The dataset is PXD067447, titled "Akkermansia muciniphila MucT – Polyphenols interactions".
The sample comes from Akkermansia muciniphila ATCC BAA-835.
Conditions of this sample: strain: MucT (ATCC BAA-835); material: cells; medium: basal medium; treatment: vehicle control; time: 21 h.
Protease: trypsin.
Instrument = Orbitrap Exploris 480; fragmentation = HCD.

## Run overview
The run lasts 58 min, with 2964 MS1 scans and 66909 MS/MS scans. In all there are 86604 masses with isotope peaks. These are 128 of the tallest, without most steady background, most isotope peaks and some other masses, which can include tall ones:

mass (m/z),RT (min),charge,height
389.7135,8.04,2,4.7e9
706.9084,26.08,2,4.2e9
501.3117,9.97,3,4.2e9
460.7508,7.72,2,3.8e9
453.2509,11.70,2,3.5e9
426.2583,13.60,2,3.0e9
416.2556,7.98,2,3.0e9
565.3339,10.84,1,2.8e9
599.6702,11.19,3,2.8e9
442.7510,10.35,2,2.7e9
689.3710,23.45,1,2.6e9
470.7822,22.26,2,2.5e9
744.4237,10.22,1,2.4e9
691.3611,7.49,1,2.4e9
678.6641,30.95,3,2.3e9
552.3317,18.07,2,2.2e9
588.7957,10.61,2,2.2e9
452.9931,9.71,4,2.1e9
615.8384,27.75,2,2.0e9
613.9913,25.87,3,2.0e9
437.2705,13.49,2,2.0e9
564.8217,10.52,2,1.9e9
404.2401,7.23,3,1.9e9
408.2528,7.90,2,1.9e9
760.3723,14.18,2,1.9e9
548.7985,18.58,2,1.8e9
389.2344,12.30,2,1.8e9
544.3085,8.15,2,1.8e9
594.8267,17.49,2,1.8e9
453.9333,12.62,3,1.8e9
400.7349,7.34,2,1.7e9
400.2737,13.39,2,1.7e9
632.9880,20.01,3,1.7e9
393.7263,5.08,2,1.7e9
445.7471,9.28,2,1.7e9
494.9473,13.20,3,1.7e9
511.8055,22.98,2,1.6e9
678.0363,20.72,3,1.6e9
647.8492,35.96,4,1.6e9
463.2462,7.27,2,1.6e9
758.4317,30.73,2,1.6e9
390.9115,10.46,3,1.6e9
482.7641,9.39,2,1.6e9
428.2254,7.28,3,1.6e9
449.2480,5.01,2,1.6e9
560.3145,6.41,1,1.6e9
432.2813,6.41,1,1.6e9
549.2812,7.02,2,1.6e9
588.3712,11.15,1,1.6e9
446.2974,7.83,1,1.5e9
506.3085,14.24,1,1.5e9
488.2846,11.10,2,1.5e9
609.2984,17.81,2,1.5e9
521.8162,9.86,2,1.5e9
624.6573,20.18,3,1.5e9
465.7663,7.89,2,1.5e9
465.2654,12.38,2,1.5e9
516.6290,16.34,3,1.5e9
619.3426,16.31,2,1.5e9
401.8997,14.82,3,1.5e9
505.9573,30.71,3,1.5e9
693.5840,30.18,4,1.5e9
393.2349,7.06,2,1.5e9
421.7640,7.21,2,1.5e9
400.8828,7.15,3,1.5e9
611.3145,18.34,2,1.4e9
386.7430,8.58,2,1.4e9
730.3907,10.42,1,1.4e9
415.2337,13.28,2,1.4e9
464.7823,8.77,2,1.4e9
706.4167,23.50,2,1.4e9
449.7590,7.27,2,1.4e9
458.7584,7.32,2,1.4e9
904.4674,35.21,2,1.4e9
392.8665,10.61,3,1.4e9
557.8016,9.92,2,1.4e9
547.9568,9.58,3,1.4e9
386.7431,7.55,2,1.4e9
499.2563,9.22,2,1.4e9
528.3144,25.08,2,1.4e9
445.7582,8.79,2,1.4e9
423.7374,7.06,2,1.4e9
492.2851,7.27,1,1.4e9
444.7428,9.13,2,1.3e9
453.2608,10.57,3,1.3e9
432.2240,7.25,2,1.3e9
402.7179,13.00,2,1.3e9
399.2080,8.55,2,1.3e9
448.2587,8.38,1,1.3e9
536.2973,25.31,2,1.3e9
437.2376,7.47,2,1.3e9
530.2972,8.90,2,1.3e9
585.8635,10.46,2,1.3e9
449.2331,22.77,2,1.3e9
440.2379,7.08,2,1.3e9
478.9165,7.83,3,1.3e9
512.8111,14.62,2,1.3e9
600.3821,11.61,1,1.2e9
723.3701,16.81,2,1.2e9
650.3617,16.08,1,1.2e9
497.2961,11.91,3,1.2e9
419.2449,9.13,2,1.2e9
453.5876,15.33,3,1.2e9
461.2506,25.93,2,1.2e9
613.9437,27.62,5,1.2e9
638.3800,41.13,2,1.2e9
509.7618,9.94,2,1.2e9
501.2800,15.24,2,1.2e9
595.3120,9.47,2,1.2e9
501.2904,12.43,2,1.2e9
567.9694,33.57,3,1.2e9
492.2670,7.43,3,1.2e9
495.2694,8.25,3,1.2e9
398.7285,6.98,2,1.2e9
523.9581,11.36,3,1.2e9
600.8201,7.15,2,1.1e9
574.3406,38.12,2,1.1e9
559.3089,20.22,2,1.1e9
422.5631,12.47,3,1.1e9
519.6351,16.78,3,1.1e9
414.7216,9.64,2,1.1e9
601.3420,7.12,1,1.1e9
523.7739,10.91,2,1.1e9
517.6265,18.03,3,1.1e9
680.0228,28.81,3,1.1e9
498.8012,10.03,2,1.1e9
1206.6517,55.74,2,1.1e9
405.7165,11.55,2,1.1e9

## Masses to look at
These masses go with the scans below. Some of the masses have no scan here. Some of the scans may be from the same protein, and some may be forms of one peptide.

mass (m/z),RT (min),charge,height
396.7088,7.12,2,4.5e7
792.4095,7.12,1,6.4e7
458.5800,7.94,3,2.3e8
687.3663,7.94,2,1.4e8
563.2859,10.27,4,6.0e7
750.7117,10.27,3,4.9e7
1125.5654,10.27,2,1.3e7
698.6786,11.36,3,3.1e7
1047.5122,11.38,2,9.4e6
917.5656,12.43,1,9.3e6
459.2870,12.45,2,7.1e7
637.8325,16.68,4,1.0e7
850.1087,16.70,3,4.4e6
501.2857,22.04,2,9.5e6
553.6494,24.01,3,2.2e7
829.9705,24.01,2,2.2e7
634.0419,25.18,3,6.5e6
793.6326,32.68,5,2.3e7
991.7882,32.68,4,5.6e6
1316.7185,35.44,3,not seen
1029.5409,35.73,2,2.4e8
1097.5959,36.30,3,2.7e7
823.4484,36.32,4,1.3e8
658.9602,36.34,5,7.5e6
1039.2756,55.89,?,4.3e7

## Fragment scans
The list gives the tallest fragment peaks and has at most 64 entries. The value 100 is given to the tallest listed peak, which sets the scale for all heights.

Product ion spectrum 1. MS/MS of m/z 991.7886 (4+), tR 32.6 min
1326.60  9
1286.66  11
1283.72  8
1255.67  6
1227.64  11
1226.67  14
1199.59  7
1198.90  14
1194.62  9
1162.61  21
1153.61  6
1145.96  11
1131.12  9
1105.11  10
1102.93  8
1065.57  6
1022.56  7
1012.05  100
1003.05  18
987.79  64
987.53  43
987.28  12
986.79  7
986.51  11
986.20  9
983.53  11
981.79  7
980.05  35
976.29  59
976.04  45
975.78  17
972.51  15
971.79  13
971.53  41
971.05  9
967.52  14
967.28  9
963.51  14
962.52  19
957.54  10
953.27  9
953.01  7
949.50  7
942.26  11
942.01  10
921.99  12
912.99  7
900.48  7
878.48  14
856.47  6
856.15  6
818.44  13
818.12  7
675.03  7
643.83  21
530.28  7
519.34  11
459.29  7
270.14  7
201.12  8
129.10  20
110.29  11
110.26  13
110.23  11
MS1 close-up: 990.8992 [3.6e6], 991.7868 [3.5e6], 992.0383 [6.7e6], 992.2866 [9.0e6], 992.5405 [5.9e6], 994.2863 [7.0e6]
Best hit: VTSLEKNQTVADIIKDSVPSGM(ox)SIQPGDRVQLLRPR
Probability correct: 90%
Assigned peaks: 201.12 [b(2)] | 270.14 [b(3)-18] | 519.34 [y(8)^2] | 530.28 [b(5)] | 643.83 [b(12)^2] | 675.03 [y(18)^3] | 818.12 [y(22)^3] | 878.48 [b(16)^2] | 900.48 [b(8)] | 912.99 [b(17)-18^2] | 921.99 [b(17)^2] | 962.52 [b(18)-18^2] | 963.51 [y(17)^2] | 971.53 [b(18)^2] | 975.78 [parent-64^4] | 976.04 [parent-64^4 13C] | 976.29 [parent-64^4 13C2] | 980.05 [y(18)-64^2] | 987.28 [parent-18^4] | 987.53 [parent-17^4] | 987.79 [parent-17^4 13C] | 1003.05 [y(18)-18^2] | 1012.05 [y(18)^2] | 1102.93 [y(30)^3] | 1105.11 [y(20)^2] | 1153.61 [b(11)-18] | 1162.61 [y(21)^2] | 1226.67 [y(22)^2] | 1286.66 [b(12)]

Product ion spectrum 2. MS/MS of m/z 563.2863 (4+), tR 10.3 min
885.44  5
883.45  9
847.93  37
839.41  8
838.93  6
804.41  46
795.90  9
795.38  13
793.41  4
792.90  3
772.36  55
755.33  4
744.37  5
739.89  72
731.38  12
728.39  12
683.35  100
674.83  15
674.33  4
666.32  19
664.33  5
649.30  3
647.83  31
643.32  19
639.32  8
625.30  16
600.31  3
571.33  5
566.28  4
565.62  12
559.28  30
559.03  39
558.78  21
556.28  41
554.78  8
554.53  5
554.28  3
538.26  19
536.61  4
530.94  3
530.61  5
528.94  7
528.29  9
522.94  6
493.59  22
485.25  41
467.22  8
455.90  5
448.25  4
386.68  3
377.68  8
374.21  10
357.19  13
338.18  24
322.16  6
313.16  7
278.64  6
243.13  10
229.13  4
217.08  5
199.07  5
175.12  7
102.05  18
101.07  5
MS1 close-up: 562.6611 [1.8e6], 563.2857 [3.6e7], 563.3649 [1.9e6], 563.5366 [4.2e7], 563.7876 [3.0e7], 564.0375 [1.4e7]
Best hit: RAEQASELASRQKEQAEYR
Probability correct: 99%
Assigned peaks: 101.07 [imm. Q] | 102.05 [imm. E] | 175.12 [y(1)] | 199.07 [int SE-18] | 217.08 [int SE] | 243.13 [b(4)^2] | 278.64 [b(5)^2] | 313.16 [b(6)-18^2] | 322.16 [b(6)^2] | 338.18 [y(2)] | 357.19 [b(3)] | 377.68 [b(7)-18^2] | 386.68 [b(7)^2] | 455.90 [y(11)^3] | 467.22 [y(3)] | 485.25 [b(4)] | 493.59 [y(12)^3] | 528.29 [a(5)] | 528.94 [b(14)^3] | 536.61 [y(13)^3] | 538.26 [y(4)] | 556.28 [b(5)] | 558.78 [parent-18^4] | 559.03 [parent-17^4] | 559.28 [parent-17^4 13C] | 565.62 [y(14)^3] | 600.31 [b(11)^2] | 625.30 [b(6)-18] | 639.32 [y(10)-17^2] | 643.32 [b(6)] | 647.83 [y(10)^2] | 664.33 [b(12)^2] | 666.32 [y(5)] | 674.33 [y(11)-18^2] | 674.83 [y(11)-17^2] | 683.35 [y(11)^2] | 728.39 [b(13)^2] | 731.38 [y(12)-17^2] | 739.89 [y(12)^2] | 744.37 [a(7)] | 755.33 [b(7)-17] | 772.36 [b(7)] | 792.90 [b(14)^2] | 793.41 [b(14)^2 13C] | 795.90 [y(13)-17^2] | 804.41 [y(13)^2] | 838.93 [y(14)-18^2] | 839.41 [y(14)-17^2] | 847.93 [y(14)^2] | 883.45 [y(15)^2] | 885.44 [b(8)]

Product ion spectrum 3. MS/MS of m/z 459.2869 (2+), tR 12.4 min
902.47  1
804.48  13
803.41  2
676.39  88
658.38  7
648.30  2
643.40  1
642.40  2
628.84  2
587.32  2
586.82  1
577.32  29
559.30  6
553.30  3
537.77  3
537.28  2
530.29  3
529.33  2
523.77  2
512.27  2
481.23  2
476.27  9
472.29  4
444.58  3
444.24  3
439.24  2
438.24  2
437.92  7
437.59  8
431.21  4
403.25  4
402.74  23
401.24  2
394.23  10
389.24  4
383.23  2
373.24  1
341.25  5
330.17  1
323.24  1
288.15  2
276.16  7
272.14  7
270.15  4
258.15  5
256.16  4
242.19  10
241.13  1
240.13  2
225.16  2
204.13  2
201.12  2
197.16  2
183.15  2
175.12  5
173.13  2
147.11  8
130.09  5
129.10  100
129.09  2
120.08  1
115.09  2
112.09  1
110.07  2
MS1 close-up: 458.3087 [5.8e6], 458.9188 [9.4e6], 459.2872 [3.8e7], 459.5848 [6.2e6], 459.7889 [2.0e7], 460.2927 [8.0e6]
Best hit: LKVTSLEK
Probability correct: 99%
Assigned peaks: 129.10 [y(1)-18] | 130.09 [y(1)-17] | 147.11 [y(1)] | 173.13 [int VT-28] | 201.12 [int VT] | 225.16 [b(2)-17] | 242.19 [b(2)] | 256.16 [b(5)-18^2] | 258.15 [y(2)-18] | 270.15 [int VTS-18] | 276.16 [y(2)] | 288.15 [int VTS] | 323.24 [b(3)-18] | 330.17 [int SLE] | 341.25 [b(3)] | 389.24 [y(3)] | 394.23 [y(7)-17^2] | 401.24 [int VTSL] | 402.74 [y(7)^2] | 476.27 [y(4)] | 529.33 [b(5)] | 577.32 [y(5)] | 658.38 [y(6)-18] | 676.39 [y(6)] | 804.48 [y(7)]

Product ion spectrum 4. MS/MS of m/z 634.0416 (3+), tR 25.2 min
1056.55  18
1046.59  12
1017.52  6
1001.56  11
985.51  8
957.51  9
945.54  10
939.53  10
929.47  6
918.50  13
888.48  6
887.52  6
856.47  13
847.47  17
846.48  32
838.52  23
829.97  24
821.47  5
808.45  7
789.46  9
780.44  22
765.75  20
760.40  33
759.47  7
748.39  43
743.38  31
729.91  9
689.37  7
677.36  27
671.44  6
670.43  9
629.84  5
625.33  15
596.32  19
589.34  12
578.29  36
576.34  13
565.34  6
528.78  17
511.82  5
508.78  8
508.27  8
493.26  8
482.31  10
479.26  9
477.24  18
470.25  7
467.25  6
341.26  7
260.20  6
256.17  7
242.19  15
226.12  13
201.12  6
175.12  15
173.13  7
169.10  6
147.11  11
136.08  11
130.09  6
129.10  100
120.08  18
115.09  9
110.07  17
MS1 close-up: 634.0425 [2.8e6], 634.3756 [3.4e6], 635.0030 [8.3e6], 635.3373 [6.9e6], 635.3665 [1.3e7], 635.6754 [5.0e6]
Relative to scan 3, the neutral mass is about 982.54 Da heavier. Shared peaks include scan 3's b(2), b(3) and y(1).
Best hit: LKVTSLEKNQTVADIIK
Probability correct: 99%
Assigned peaks: 129.10 [y(1)-18] | 130.09 [y(1)-17] | 147.11 [y(1)] | 242.19 [b(2)] | 256.17 [b(5)-18^2] | 260.20 [y(2)] | 341.26 [b(3)] | 565.34 [y(10)^2] | 729.91 [y(13)^2] | 759.47 [y(7)] | 780.44 [y(14)^2] | 829.97 [y(15)^2] | 887.52 [y(8)] | 1001.56 [y(9)]
Probable co-eluting peptide: KNGLEFAPQAVAVTGTGSR [z=3] - 175.12 [y(1)] | 477.24 [y(5)] | 578.29 [y(6)] | 677.36 [y(7)] | 748.39 [y(8)] | 760.40 [b(7)] | 847.47 [y(9)] | 918.50 [y(10)] | 985.51 [b(9)] | 1056.55 [b(10)]

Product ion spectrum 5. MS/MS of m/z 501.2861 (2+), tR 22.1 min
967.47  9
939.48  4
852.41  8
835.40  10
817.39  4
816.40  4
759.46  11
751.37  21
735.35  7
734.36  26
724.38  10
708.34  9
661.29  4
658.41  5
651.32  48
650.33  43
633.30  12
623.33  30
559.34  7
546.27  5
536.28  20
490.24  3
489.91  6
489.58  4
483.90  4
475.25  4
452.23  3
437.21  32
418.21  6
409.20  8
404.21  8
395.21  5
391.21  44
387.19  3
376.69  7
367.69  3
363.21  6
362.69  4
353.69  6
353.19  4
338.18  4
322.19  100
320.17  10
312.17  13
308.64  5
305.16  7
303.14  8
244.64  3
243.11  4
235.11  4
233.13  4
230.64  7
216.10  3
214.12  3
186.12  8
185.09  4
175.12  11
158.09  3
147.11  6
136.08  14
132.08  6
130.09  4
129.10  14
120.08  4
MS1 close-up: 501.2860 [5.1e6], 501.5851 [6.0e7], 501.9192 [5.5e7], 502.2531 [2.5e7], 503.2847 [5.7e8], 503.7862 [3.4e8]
Best hit: NQTVADIIK
Probability correct: 90%
Assigned peaks: 129.10 [y(1)-18] | 130.09 [y(1)-17] | 147.11 [y(1)] | 243.11 [b(2)] | 559.34 [y(5)] | 658.41 [y(6)] | 759.46 [y(7)]
Probable co-eluting peptide: YRAPYTTNVDFR [z=3] - 175.12 [y(1)] | 320.17 [b(2)] | 322.19 [y(2)] | 391.21 [b(3)] | 437.21 [y(3)] | 536.28 [y(4)] | 650.33 [y(5)] | 651.32 [b(5)] | 751.37 [y(6)] | 967.47 [b(8)]

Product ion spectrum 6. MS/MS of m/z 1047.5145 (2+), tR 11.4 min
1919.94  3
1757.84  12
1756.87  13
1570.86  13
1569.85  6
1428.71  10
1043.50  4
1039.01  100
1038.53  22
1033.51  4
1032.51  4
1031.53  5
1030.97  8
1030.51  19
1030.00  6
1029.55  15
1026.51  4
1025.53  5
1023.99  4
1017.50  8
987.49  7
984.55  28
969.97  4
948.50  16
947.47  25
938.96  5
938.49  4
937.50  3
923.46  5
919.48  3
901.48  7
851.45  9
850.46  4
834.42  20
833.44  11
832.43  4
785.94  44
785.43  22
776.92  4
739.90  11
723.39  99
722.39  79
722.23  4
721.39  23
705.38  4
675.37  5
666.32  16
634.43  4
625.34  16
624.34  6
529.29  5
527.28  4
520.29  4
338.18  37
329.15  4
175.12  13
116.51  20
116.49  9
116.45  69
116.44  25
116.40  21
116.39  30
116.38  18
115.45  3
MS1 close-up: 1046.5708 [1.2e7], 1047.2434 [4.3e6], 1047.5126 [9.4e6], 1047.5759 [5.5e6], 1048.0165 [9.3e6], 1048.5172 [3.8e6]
Against scan 2, this peptide measures about 156.10 Da lighter. Shared peaks include that scan's y(1), y(2), y(5) and y(12)^2. Shifted by that mass: scan 2's b(4) to 329.15 (b(3) here).
Best hit: AEQASELASRQKEQAEYR
Probability correct: 90%
Assigned peaks: 175.12 [y(1)] | 329.15 [b(3)] | 338.18 [y(2)] | 666.32 [y(5)] | 739.90 [y(12)^2] | 923.46 [y(7)] | 938.49 [y(16)-18^2] | 938.96 [y(16)-17^2] | 947.47 [y(16)^2] | 1033.51 [y(8)-18] | 1039.01 [parent-17^2] | 1043.50 [b(10)] | 1428.71 [b(13)] | 1756.87 [b(16)] | 1919.94 [b(17)]

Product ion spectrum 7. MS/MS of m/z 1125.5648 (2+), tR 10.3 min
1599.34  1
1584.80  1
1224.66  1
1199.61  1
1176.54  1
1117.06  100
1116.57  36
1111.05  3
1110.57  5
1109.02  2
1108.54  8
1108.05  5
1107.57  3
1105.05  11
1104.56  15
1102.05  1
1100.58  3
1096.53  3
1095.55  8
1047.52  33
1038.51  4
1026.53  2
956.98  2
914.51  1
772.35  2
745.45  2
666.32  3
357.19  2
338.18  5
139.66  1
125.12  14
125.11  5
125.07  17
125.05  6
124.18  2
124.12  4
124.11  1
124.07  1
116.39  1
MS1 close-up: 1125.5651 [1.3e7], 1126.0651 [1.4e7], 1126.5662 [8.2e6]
The same neutral mass as scan 2, in a different charge state and at about the same time. The peaks in common include that scan's b(3), b(7), y(2) and y(5).
Best hit: RAEQASELASRQKEQAEYR
Probability correct: 90%
Assigned peaks: 338.18 [y(2)] | 357.19 [b(3)] | 666.32 [y(5)] | 772.35 [b(7)] | 956.98 [b(17)^2] | 1038.51 [b(18)^2] | 1047.52 [y(18)^2] | 1116.57 [parent-18^2] | 1117.06 [parent-17^2] | 1199.61 [b(11)] | 1584.80 [b(14)]

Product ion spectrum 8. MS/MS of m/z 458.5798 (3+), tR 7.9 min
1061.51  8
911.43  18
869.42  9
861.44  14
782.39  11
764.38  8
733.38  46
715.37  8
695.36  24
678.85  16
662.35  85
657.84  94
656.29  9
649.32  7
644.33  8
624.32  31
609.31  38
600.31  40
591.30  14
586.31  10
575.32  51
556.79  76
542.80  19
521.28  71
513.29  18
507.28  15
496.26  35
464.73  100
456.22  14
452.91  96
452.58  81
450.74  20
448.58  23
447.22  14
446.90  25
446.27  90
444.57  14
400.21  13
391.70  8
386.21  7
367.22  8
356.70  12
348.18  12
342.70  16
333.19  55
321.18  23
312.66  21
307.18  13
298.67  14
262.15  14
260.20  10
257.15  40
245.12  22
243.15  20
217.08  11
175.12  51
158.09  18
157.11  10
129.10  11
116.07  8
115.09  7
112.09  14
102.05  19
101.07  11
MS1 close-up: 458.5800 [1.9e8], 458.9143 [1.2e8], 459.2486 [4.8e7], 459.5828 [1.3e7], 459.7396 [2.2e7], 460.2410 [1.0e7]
Best hit: RRAEQASELASR
Probability correct: 99%
Assigned peaks: 101.07 [imm. Q] | 102.05 [imm. E] | 112.09 [imm. R-17] | 157.11 [b(2)^2] | 158.09 [y(1)-17] | 175.12 [y(1)] | 217.08 [int SE] | 245.12 [y(2)-17] | 257.15 [b(4)^2] | 262.15 [y(2)] | 312.66 [b(5)-17^2] | 321.18 [b(5)^2] | 333.19 [y(3)] | 348.18 [b(6)-17^2] | 356.70 [b(6)^2] | 367.22 [b(3)-17] | 391.70 [b(7)-17^2] | 400.21 [b(7)^2] | 446.27 [y(4)] | 452.58 [parent-18^3] | 452.91 [parent-17^3] | 456.22 [b(8)-17^2] | 464.73 [b(8)^2] | 496.26 [b(4)-17] | 513.29 [b(4)] | 521.28 [b(9)^2] | 556.79 [b(10)^2] | 575.32 [y(5)] | 591.30 [b(11)-18^2] | 600.31 [b(11)^2] | 609.31 [y(11)^2] | 624.32 [b(5)-17] | 662.35 [y(6)] | 695.36 [b(6)-17] | 715.37 [y(7)-18] | 733.38 [y(7)] | 782.39 [b(7)-17] | 861.44 [y(8)] | 911.43 [b(8)-17]

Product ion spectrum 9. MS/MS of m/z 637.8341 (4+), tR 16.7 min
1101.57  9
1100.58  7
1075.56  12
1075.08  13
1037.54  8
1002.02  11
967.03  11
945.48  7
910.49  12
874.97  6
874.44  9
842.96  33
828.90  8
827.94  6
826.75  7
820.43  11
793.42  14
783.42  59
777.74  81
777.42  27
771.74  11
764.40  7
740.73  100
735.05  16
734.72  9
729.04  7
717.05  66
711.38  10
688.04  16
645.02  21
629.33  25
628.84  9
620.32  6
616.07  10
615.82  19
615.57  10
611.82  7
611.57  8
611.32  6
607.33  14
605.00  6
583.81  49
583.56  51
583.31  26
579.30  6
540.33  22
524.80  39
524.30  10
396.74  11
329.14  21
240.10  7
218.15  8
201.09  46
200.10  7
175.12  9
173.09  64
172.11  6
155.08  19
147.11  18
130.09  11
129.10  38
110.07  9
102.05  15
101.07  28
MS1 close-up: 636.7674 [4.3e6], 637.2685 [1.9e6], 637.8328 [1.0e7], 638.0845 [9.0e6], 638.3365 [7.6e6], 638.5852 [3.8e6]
Best hit: AEQASELASRQKEQAEYRAALAK
Probability correct: 90%
Assigned peaks: 101.07 [imm. Q] | 102.05 [imm. E] | 129.10 [y(1)-18] | 130.09 [y(1)-17] | 147.11 [y(1)] | 172.11 [int QA-28] | 173.09 [a(2)] | 200.10 [int QA] | 201.09 [b(2)] | 218.15 [y(2)] | 329.14 [b(3)] | 396.74 [y(7)^2] | 607.33 [y(16)^3] | 645.02 [y(17)^3] | 688.04 [y(18)^3] | 717.05 [y(19)^3] | 740.73 [y(20)^3] | 783.42 [y(21)^3] | 874.97 [y(15)^2] | 910.49 [y(16)^2] | 967.03 [y(17)^2] | 1075.08 [y(19)^2]

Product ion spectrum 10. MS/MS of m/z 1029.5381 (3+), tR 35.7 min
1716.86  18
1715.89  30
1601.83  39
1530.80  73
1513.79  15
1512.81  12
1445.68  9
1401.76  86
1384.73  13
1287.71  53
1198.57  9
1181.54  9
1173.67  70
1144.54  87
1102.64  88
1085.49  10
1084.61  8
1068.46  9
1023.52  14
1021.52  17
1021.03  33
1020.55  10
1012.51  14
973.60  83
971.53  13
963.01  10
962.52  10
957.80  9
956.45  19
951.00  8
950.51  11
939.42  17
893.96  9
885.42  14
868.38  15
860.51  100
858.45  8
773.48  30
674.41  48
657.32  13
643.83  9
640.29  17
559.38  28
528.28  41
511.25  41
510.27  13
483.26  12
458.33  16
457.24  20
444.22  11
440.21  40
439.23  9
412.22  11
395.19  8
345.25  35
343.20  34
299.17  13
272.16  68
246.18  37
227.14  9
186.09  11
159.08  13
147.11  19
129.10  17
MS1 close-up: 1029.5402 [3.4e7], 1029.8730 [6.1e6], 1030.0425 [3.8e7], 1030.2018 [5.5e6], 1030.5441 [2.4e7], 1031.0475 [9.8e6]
Best hit: VTSLEKNQTVADIIKDSVPSGMSIQPGDR at M+1
Probability correct: 60%
Assigned peaks: 444.22 [y(4)] | 643.83 [b(12)^2] | 657.32 [y(13)-17^2] | 885.42 [y(8)-18] | 962.52 [b(18)-18^2] | 963.01 [b(18)-17^2] | 971.53 [b(18)^2] | 1023.52 [parent-17^3] | 1144.54 [y(11)] | 1445.68 [y(14)] | 1512.81 [b(14)]

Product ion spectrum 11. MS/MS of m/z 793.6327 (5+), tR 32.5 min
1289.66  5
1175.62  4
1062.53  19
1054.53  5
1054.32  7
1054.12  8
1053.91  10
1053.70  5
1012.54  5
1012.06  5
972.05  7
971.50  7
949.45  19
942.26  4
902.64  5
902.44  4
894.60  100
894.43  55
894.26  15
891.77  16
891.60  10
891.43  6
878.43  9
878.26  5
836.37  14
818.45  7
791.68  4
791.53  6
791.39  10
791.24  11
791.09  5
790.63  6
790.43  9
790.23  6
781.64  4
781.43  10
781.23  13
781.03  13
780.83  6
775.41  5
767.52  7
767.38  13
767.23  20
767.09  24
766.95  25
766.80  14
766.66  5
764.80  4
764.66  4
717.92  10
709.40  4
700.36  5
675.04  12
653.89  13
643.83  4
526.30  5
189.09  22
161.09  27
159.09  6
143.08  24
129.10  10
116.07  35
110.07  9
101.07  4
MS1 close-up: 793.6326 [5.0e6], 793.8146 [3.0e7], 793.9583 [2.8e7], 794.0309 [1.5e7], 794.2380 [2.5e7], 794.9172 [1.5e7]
Same neutral mass as scan 1, in a different charge state and at about the same time. Shared peaks include that scan's b(12)^2, y(18)^2 and y(18)^3.
Best hit: VTSLEKNQTVADIIKDSVPSGM(ox)SIQPGDRVQLLRPR
Probability correct: 60%
Assigned peaks: 101.07 [imm. Q] | 643.83 [b(12)^2] | 653.89 [y(11)^2] | 675.04 [y(18)^3] | 709.40 [y(12)-17^2] | 717.92 [y(12)^2] | 775.41 [y(21)^3] | 780.83 [parent-64^5] | 781.03 [parent-64^5 13C] | 781.23 [parent-64^5 13C2] | 781.43 [parent-64^5 13C3] | 790.23 [parent-17^5] | 790.43 [parent-17^5 13C] | 790.63 [parent-17^5 13C2] | 1012.06 [y(18)^2]

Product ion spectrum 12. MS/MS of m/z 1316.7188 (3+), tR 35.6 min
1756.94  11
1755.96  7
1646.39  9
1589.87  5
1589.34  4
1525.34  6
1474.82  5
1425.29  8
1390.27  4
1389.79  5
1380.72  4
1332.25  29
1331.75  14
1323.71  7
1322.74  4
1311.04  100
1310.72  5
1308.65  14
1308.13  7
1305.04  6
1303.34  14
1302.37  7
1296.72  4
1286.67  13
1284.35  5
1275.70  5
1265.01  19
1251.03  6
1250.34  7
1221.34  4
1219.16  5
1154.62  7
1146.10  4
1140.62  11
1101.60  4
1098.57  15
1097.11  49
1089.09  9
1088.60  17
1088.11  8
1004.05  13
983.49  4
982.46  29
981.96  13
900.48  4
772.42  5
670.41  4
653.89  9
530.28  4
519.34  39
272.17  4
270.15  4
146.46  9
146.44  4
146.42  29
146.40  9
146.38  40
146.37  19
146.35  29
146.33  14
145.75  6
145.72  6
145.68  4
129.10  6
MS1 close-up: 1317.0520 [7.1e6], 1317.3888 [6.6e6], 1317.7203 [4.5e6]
Against scan 1, the neutral mass is about 15.99 Da lighter. Shared peaks include that scan's b(5), b(8), b(12) and y(8)^2. Moved by the same mass, divided by the ion's charge: scan 1's y(18)^2 to 1004.05, y(20)^2 to 1097.11, y(21)^2 to 1154.62.
Best hit: VTSLEKNQTVADIIKDSVPSGMSIQPGDRVQLLRPR
Probability correct: 90%
Assigned peaks: 270.15 [b(3)-18] | 272.17 [y(2)] | 519.34 [y(8)^2] | 530.28 [b(5)] | 653.89 [y(11)^2] | 772.42 [b(7)] | 900.48 [b(8)] | 1004.05 [y(18)^2] | 1088.11 [y(20)-18^2] | 1088.60 [y(20)-17^2] | 1097.11 [y(20)^2] | 1146.10 [y(21)-17^2] | 1154.62 [y(21)^2] | 1286.67 [b(12)] | 1310.72 [parent-18^3] | 1311.04 [parent-17^3] | 1322.74 [y(24)-18^2] | 1331.75 [y(24)^2] | 1332.25 [y(24)^2 13C] | 1380.72 [y(25)-17^2] | 1755.96 [b(16)]

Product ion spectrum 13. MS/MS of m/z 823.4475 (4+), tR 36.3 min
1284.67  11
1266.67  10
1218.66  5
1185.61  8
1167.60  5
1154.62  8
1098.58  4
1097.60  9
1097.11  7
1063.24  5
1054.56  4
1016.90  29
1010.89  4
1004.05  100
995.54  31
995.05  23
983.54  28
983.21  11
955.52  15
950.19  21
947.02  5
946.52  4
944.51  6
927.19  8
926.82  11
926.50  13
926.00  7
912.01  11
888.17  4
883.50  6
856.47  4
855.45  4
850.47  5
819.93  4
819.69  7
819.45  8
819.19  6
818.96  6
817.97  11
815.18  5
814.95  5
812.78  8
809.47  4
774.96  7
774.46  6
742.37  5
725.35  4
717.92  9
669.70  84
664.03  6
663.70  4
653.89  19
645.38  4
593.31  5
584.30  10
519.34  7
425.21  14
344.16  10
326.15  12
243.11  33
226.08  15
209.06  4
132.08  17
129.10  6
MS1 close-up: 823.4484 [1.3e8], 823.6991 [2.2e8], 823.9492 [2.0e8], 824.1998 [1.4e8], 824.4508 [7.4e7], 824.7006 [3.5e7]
Compared with scan 12, this peptide measures about 657.37 Da lighter. Recurring here: scan 12's y(8)^2, y(11)^2, y(18)^2, y(20)^2 and y(21)^2. Shifted by that mass: that scan's b(8) to 243.11 (b(2) here), b(16) to 1098.58 (b(10) here).
Best hit: NQTVADIIKDSVPSGMSIQPGDRVQLLRPR
Probability correct: 99%
Assigned peaks: 226.08 [b(2)-17] | 243.11 [b(2)] | 326.15 [b(3)-18] | 344.16 [b(3)] | 425.21 [b(4)-18] | 519.34 [y(8)^2] | 584.30 [b(11)-18^2] | 593.31 [b(11)^2] | 645.38 [y(11)-17^2] | 653.89 [y(11)^2] | 669.70 [y(18)^3] | 717.92 [y(12)^2] | 725.35 [b(7)-17] | 742.37 [b(7)] | 774.46 [y(13)^2] | 774.96 [y(13)^2 13C] | 809.47 [y(14)-17^2] | 812.78 [y(22)^3] | 817.97 [y(14)^2] | 819.19 [parent-17^4] | 819.45 [parent-17^4 13C] | 819.69 [parent-17^4 13C2] | 850.47 [y(23)^3] | 855.45 [b(8)] | 883.50 [y(15)^2] | 888.17 [y(24)^3] | 912.01 [y(16)^2] | 926.50 [y(25)^3] | 946.52 [y(17)-18^2] | 947.02 [y(17)-18^2 13C] | 950.19 [y(26)^3] | 955.52 [y(17)^2] | 983.21 [y(27)^3] | 983.54 [b(9)] | 995.05 [y(18)-18^2] | 995.54 [y(18)-17^2] | 1004.05 [y(18)^2] | 1016.90 [y(28)^3] | 1097.11 [y(20)^2] | 1097.60 [parent^3] | 1098.58 [b(10)] | 1154.62 [y(21)^2] | 1167.60 [b(11)-18] | 1185.61 [b(11)] | 1218.66 [y(22)^2] | 1266.67 [b(12)-18] | 1284.67 [b(12)]

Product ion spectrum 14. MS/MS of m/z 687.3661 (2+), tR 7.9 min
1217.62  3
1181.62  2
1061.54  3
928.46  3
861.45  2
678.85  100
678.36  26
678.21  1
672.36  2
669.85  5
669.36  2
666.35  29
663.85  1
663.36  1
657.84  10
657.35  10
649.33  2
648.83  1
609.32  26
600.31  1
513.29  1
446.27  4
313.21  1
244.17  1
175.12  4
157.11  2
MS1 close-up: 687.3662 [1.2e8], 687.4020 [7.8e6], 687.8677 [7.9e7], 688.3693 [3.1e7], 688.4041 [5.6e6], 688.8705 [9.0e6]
The same neutral mass as scan 8, in a different charge state and at about the same time. Recurring here: that scan's b(4), b(11)^2, y(1), y(4), y(8) and y(11)^2.
Best hit: RRAEQASELASR
Probability correct: 90%
Assigned peaks: 157.11 [y(1)-18] | 175.12 [y(1)] | 313.21 [b(2)] | 446.27 [y(4)] | 513.29 [b(4)] | 600.31 [b(11)^2] | 609.32 [y(11)^2] | 678.36 [parent-18^2] | 678.85 [parent-17^2] | 861.45 [y(8)] | 928.46 [b(8)] | 1061.54 [y(10)] | 1181.62 [b(11)-18] | 1217.62 [y(11)]

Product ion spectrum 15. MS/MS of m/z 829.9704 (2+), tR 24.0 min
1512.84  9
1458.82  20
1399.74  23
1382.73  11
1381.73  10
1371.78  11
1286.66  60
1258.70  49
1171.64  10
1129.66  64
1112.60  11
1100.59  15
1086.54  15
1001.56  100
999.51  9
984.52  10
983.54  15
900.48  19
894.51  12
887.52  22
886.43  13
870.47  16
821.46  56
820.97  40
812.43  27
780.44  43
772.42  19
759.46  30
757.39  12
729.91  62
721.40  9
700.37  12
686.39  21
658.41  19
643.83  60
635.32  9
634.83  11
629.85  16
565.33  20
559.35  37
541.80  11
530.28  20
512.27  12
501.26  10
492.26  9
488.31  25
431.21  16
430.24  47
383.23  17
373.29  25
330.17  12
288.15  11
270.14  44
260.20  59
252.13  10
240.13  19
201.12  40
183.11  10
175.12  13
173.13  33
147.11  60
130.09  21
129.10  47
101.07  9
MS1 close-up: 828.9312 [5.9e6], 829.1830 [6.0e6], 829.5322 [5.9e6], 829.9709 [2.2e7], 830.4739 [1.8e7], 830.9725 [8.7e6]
Against scan 4, the neutral mass is about 241.18 Da lighter. Shared peaks include that scan's y(1), y(2), y(7), y(8), y(9), y(10)^2, y(13)^2 and y(14)^2.
Best hit: VTSLEKNQTVADIIK
Probability correct: 99%
Assigned peaks: 101.07 [imm. Q] | 129.10 [y(1)-18] | 130.09 [y(1)-17] | 147.11 [y(1)] | 173.13 [a(2)] | 183.11 [b(2)-18] | 201.12 [b(2)] | 260.20 [y(2)] | 270.14 [b(3)-18] | 288.15 [b(3)] | 330.17 [int SLE] | 383.23 [b(4)-18] | 431.21 [int TSLE] | 488.31 [y(4)] | 492.26 [b(9)-18^2] | 501.26 [b(9)^2] | 512.27 [b(5)-18] | 530.28 [b(5)] | 541.80 [b(10)-18^2] | 559.35 [y(5)] | 565.33 [y(10)^2] | 629.85 [y(11)^2] | 634.83 [b(12)-18^2] | 635.32 [b(12)-17^2] | 643.83 [b(12)^2] | 686.39 [y(12)^2] | 700.37 [b(13)^2] | 721.40 [y(13)-17^2] | 729.91 [y(13)^2] | 759.46 [y(7)] | 772.42 [b(7)] | 780.44 [y(14)^2] | 820.97 [parent-18^2] | 821.46 [parent-17^2] | 887.52 [y(8)] | 900.48 [b(8)] | 1001.56 [y(9)] | 1100.59 [b(10)] | 1129.66 [y(10)] | 1171.64 [b(11)] | 1258.70 [y(11)] | 1286.66 [b(12)] | 1371.78 [y(12)] | 1381.73 [b(13)-18] | 1382.73 [b(13)-18 13C] | 1399.74 [b(13)] | 1458.82 [y(13)] | 1512.84 [b(14)]

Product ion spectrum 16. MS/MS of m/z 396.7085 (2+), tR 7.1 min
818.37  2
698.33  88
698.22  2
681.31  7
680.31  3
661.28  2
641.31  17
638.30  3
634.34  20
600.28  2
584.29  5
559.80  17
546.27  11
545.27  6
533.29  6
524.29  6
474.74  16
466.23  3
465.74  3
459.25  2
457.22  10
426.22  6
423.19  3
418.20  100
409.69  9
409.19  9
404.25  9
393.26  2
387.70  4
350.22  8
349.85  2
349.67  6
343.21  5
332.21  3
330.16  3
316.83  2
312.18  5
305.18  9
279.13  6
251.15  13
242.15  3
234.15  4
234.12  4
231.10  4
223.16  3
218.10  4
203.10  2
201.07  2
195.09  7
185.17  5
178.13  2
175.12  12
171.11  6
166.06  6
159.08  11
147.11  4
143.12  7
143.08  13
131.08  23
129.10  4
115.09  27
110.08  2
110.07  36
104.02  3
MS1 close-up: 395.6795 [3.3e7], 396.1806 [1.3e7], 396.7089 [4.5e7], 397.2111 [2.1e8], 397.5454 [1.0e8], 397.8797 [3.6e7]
Best hit: SATEVASK
Probability correct: 90%
Assigned peaks: 129.10 [y(1)-18] | 131.08 [a(2)] | 147.11 [y(1)] | 159.08 [b(2)] | 234.15 [y(2)] | 305.18 [y(3)] | 387.70 [parent-18^2] | 404.25 [y(4)] | 533.29 [y(5)] | 634.34 [y(6)]

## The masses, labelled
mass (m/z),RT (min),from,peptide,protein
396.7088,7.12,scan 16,SATEVASK,Uncharacterized protein (B2URH0)
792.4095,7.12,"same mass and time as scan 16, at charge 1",SATEVASK,Uncharacterized protein (B2URH0)
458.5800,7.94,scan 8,RRAEQASELASR,Uncharacterized protein (B2URH0)
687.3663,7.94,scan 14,RRAEQASELASR,Uncharacterized protein (B2URH0)
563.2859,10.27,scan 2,RAEQASELASRQKEQAEYR,Uncharacterized protein (B2URH0)
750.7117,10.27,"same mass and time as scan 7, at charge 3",RAEQASELASRQKEQAEYR,Uncharacterized protein (B2URH0)
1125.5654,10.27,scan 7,RAEQASELASRQKEQAEYR,Uncharacterized protein (B2URH0)
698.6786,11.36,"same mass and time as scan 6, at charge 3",AEQASELASRQKEQAEYR,Uncharacterized protein (B2URH0)
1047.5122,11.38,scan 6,AEQASELASRQKEQAEYR,Uncharacterized protein (B2URH0)
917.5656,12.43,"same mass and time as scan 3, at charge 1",LKVTSLEK,Uncharacterized protein (B2URH0)
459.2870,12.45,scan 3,LKVTSLEK,Uncharacterized protein (B2URH0)
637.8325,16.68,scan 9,AEQASELASRQKEQAEYRAALAK,Uncharacterized protein (B2URH0)
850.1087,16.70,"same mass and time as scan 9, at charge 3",AEQASELASRQKEQAEYRAALAK,Uncharacterized protein (B2URH0)
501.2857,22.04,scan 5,NQTVADIIK,Uncharacterized protein (B2URH0)
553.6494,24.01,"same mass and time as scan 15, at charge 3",VTSLEKNQTVADIIK,Uncharacterized protein (B2URH0)
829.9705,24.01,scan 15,VTSLEKNQTVADIIK,Uncharacterized protein (B2URH0)
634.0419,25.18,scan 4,LKVTSLEKNQTVADIIK,Uncharacterized protein (B2URH0)
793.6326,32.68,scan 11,VTSLEKNQTVADIIKDSVPSGM(ox)SIQPGDRVQLLRPR (uncertain),"Uncharacterized protein (B2URH0), if the peptide is right"
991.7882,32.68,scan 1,VTSLEKNQTVADIIKDSVPSGM(ox)SIQPGDRVQLLRPR,Uncharacterized protein (B2URH0)
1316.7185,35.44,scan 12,VTSLEKNQTVADIIKDSVPSGMSIQPGDRVQLLRPR,Uncharacterized protein (B2URH0)
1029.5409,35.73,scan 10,VTSLEKNQTVADIIKDSVPSGMSIQPGDR at M+1 (uncertain),"Uncharacterized protein (B2URH0), if the peptide is right"
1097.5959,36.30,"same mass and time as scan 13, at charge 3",NQTVADIIKDSVPSGMSIQPGDRVQLLRPR,Uncharacterized protein (B2URH0)
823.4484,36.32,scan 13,NQTVADIIKDSVPSGMSIQPGDRVQLLRPR,Uncharacterized protein (B2URH0)
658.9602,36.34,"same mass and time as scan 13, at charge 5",NQTVADIIKDSVPSGMSIQPGDRVQLLRPR,Uncharacterized protein (B2URH0)
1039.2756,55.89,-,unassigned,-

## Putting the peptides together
- Scans 1, 2, 3, 4, 5, 6, 7, 8, 9, 12, 13, 14, 15 and 16: 11 peptides of Uncharacterized protein (Amuc_1230, B2URH0). These scans cover residues 153-185 and 230-267 of its 271 residues. Scans 10 and 11 may belong here too.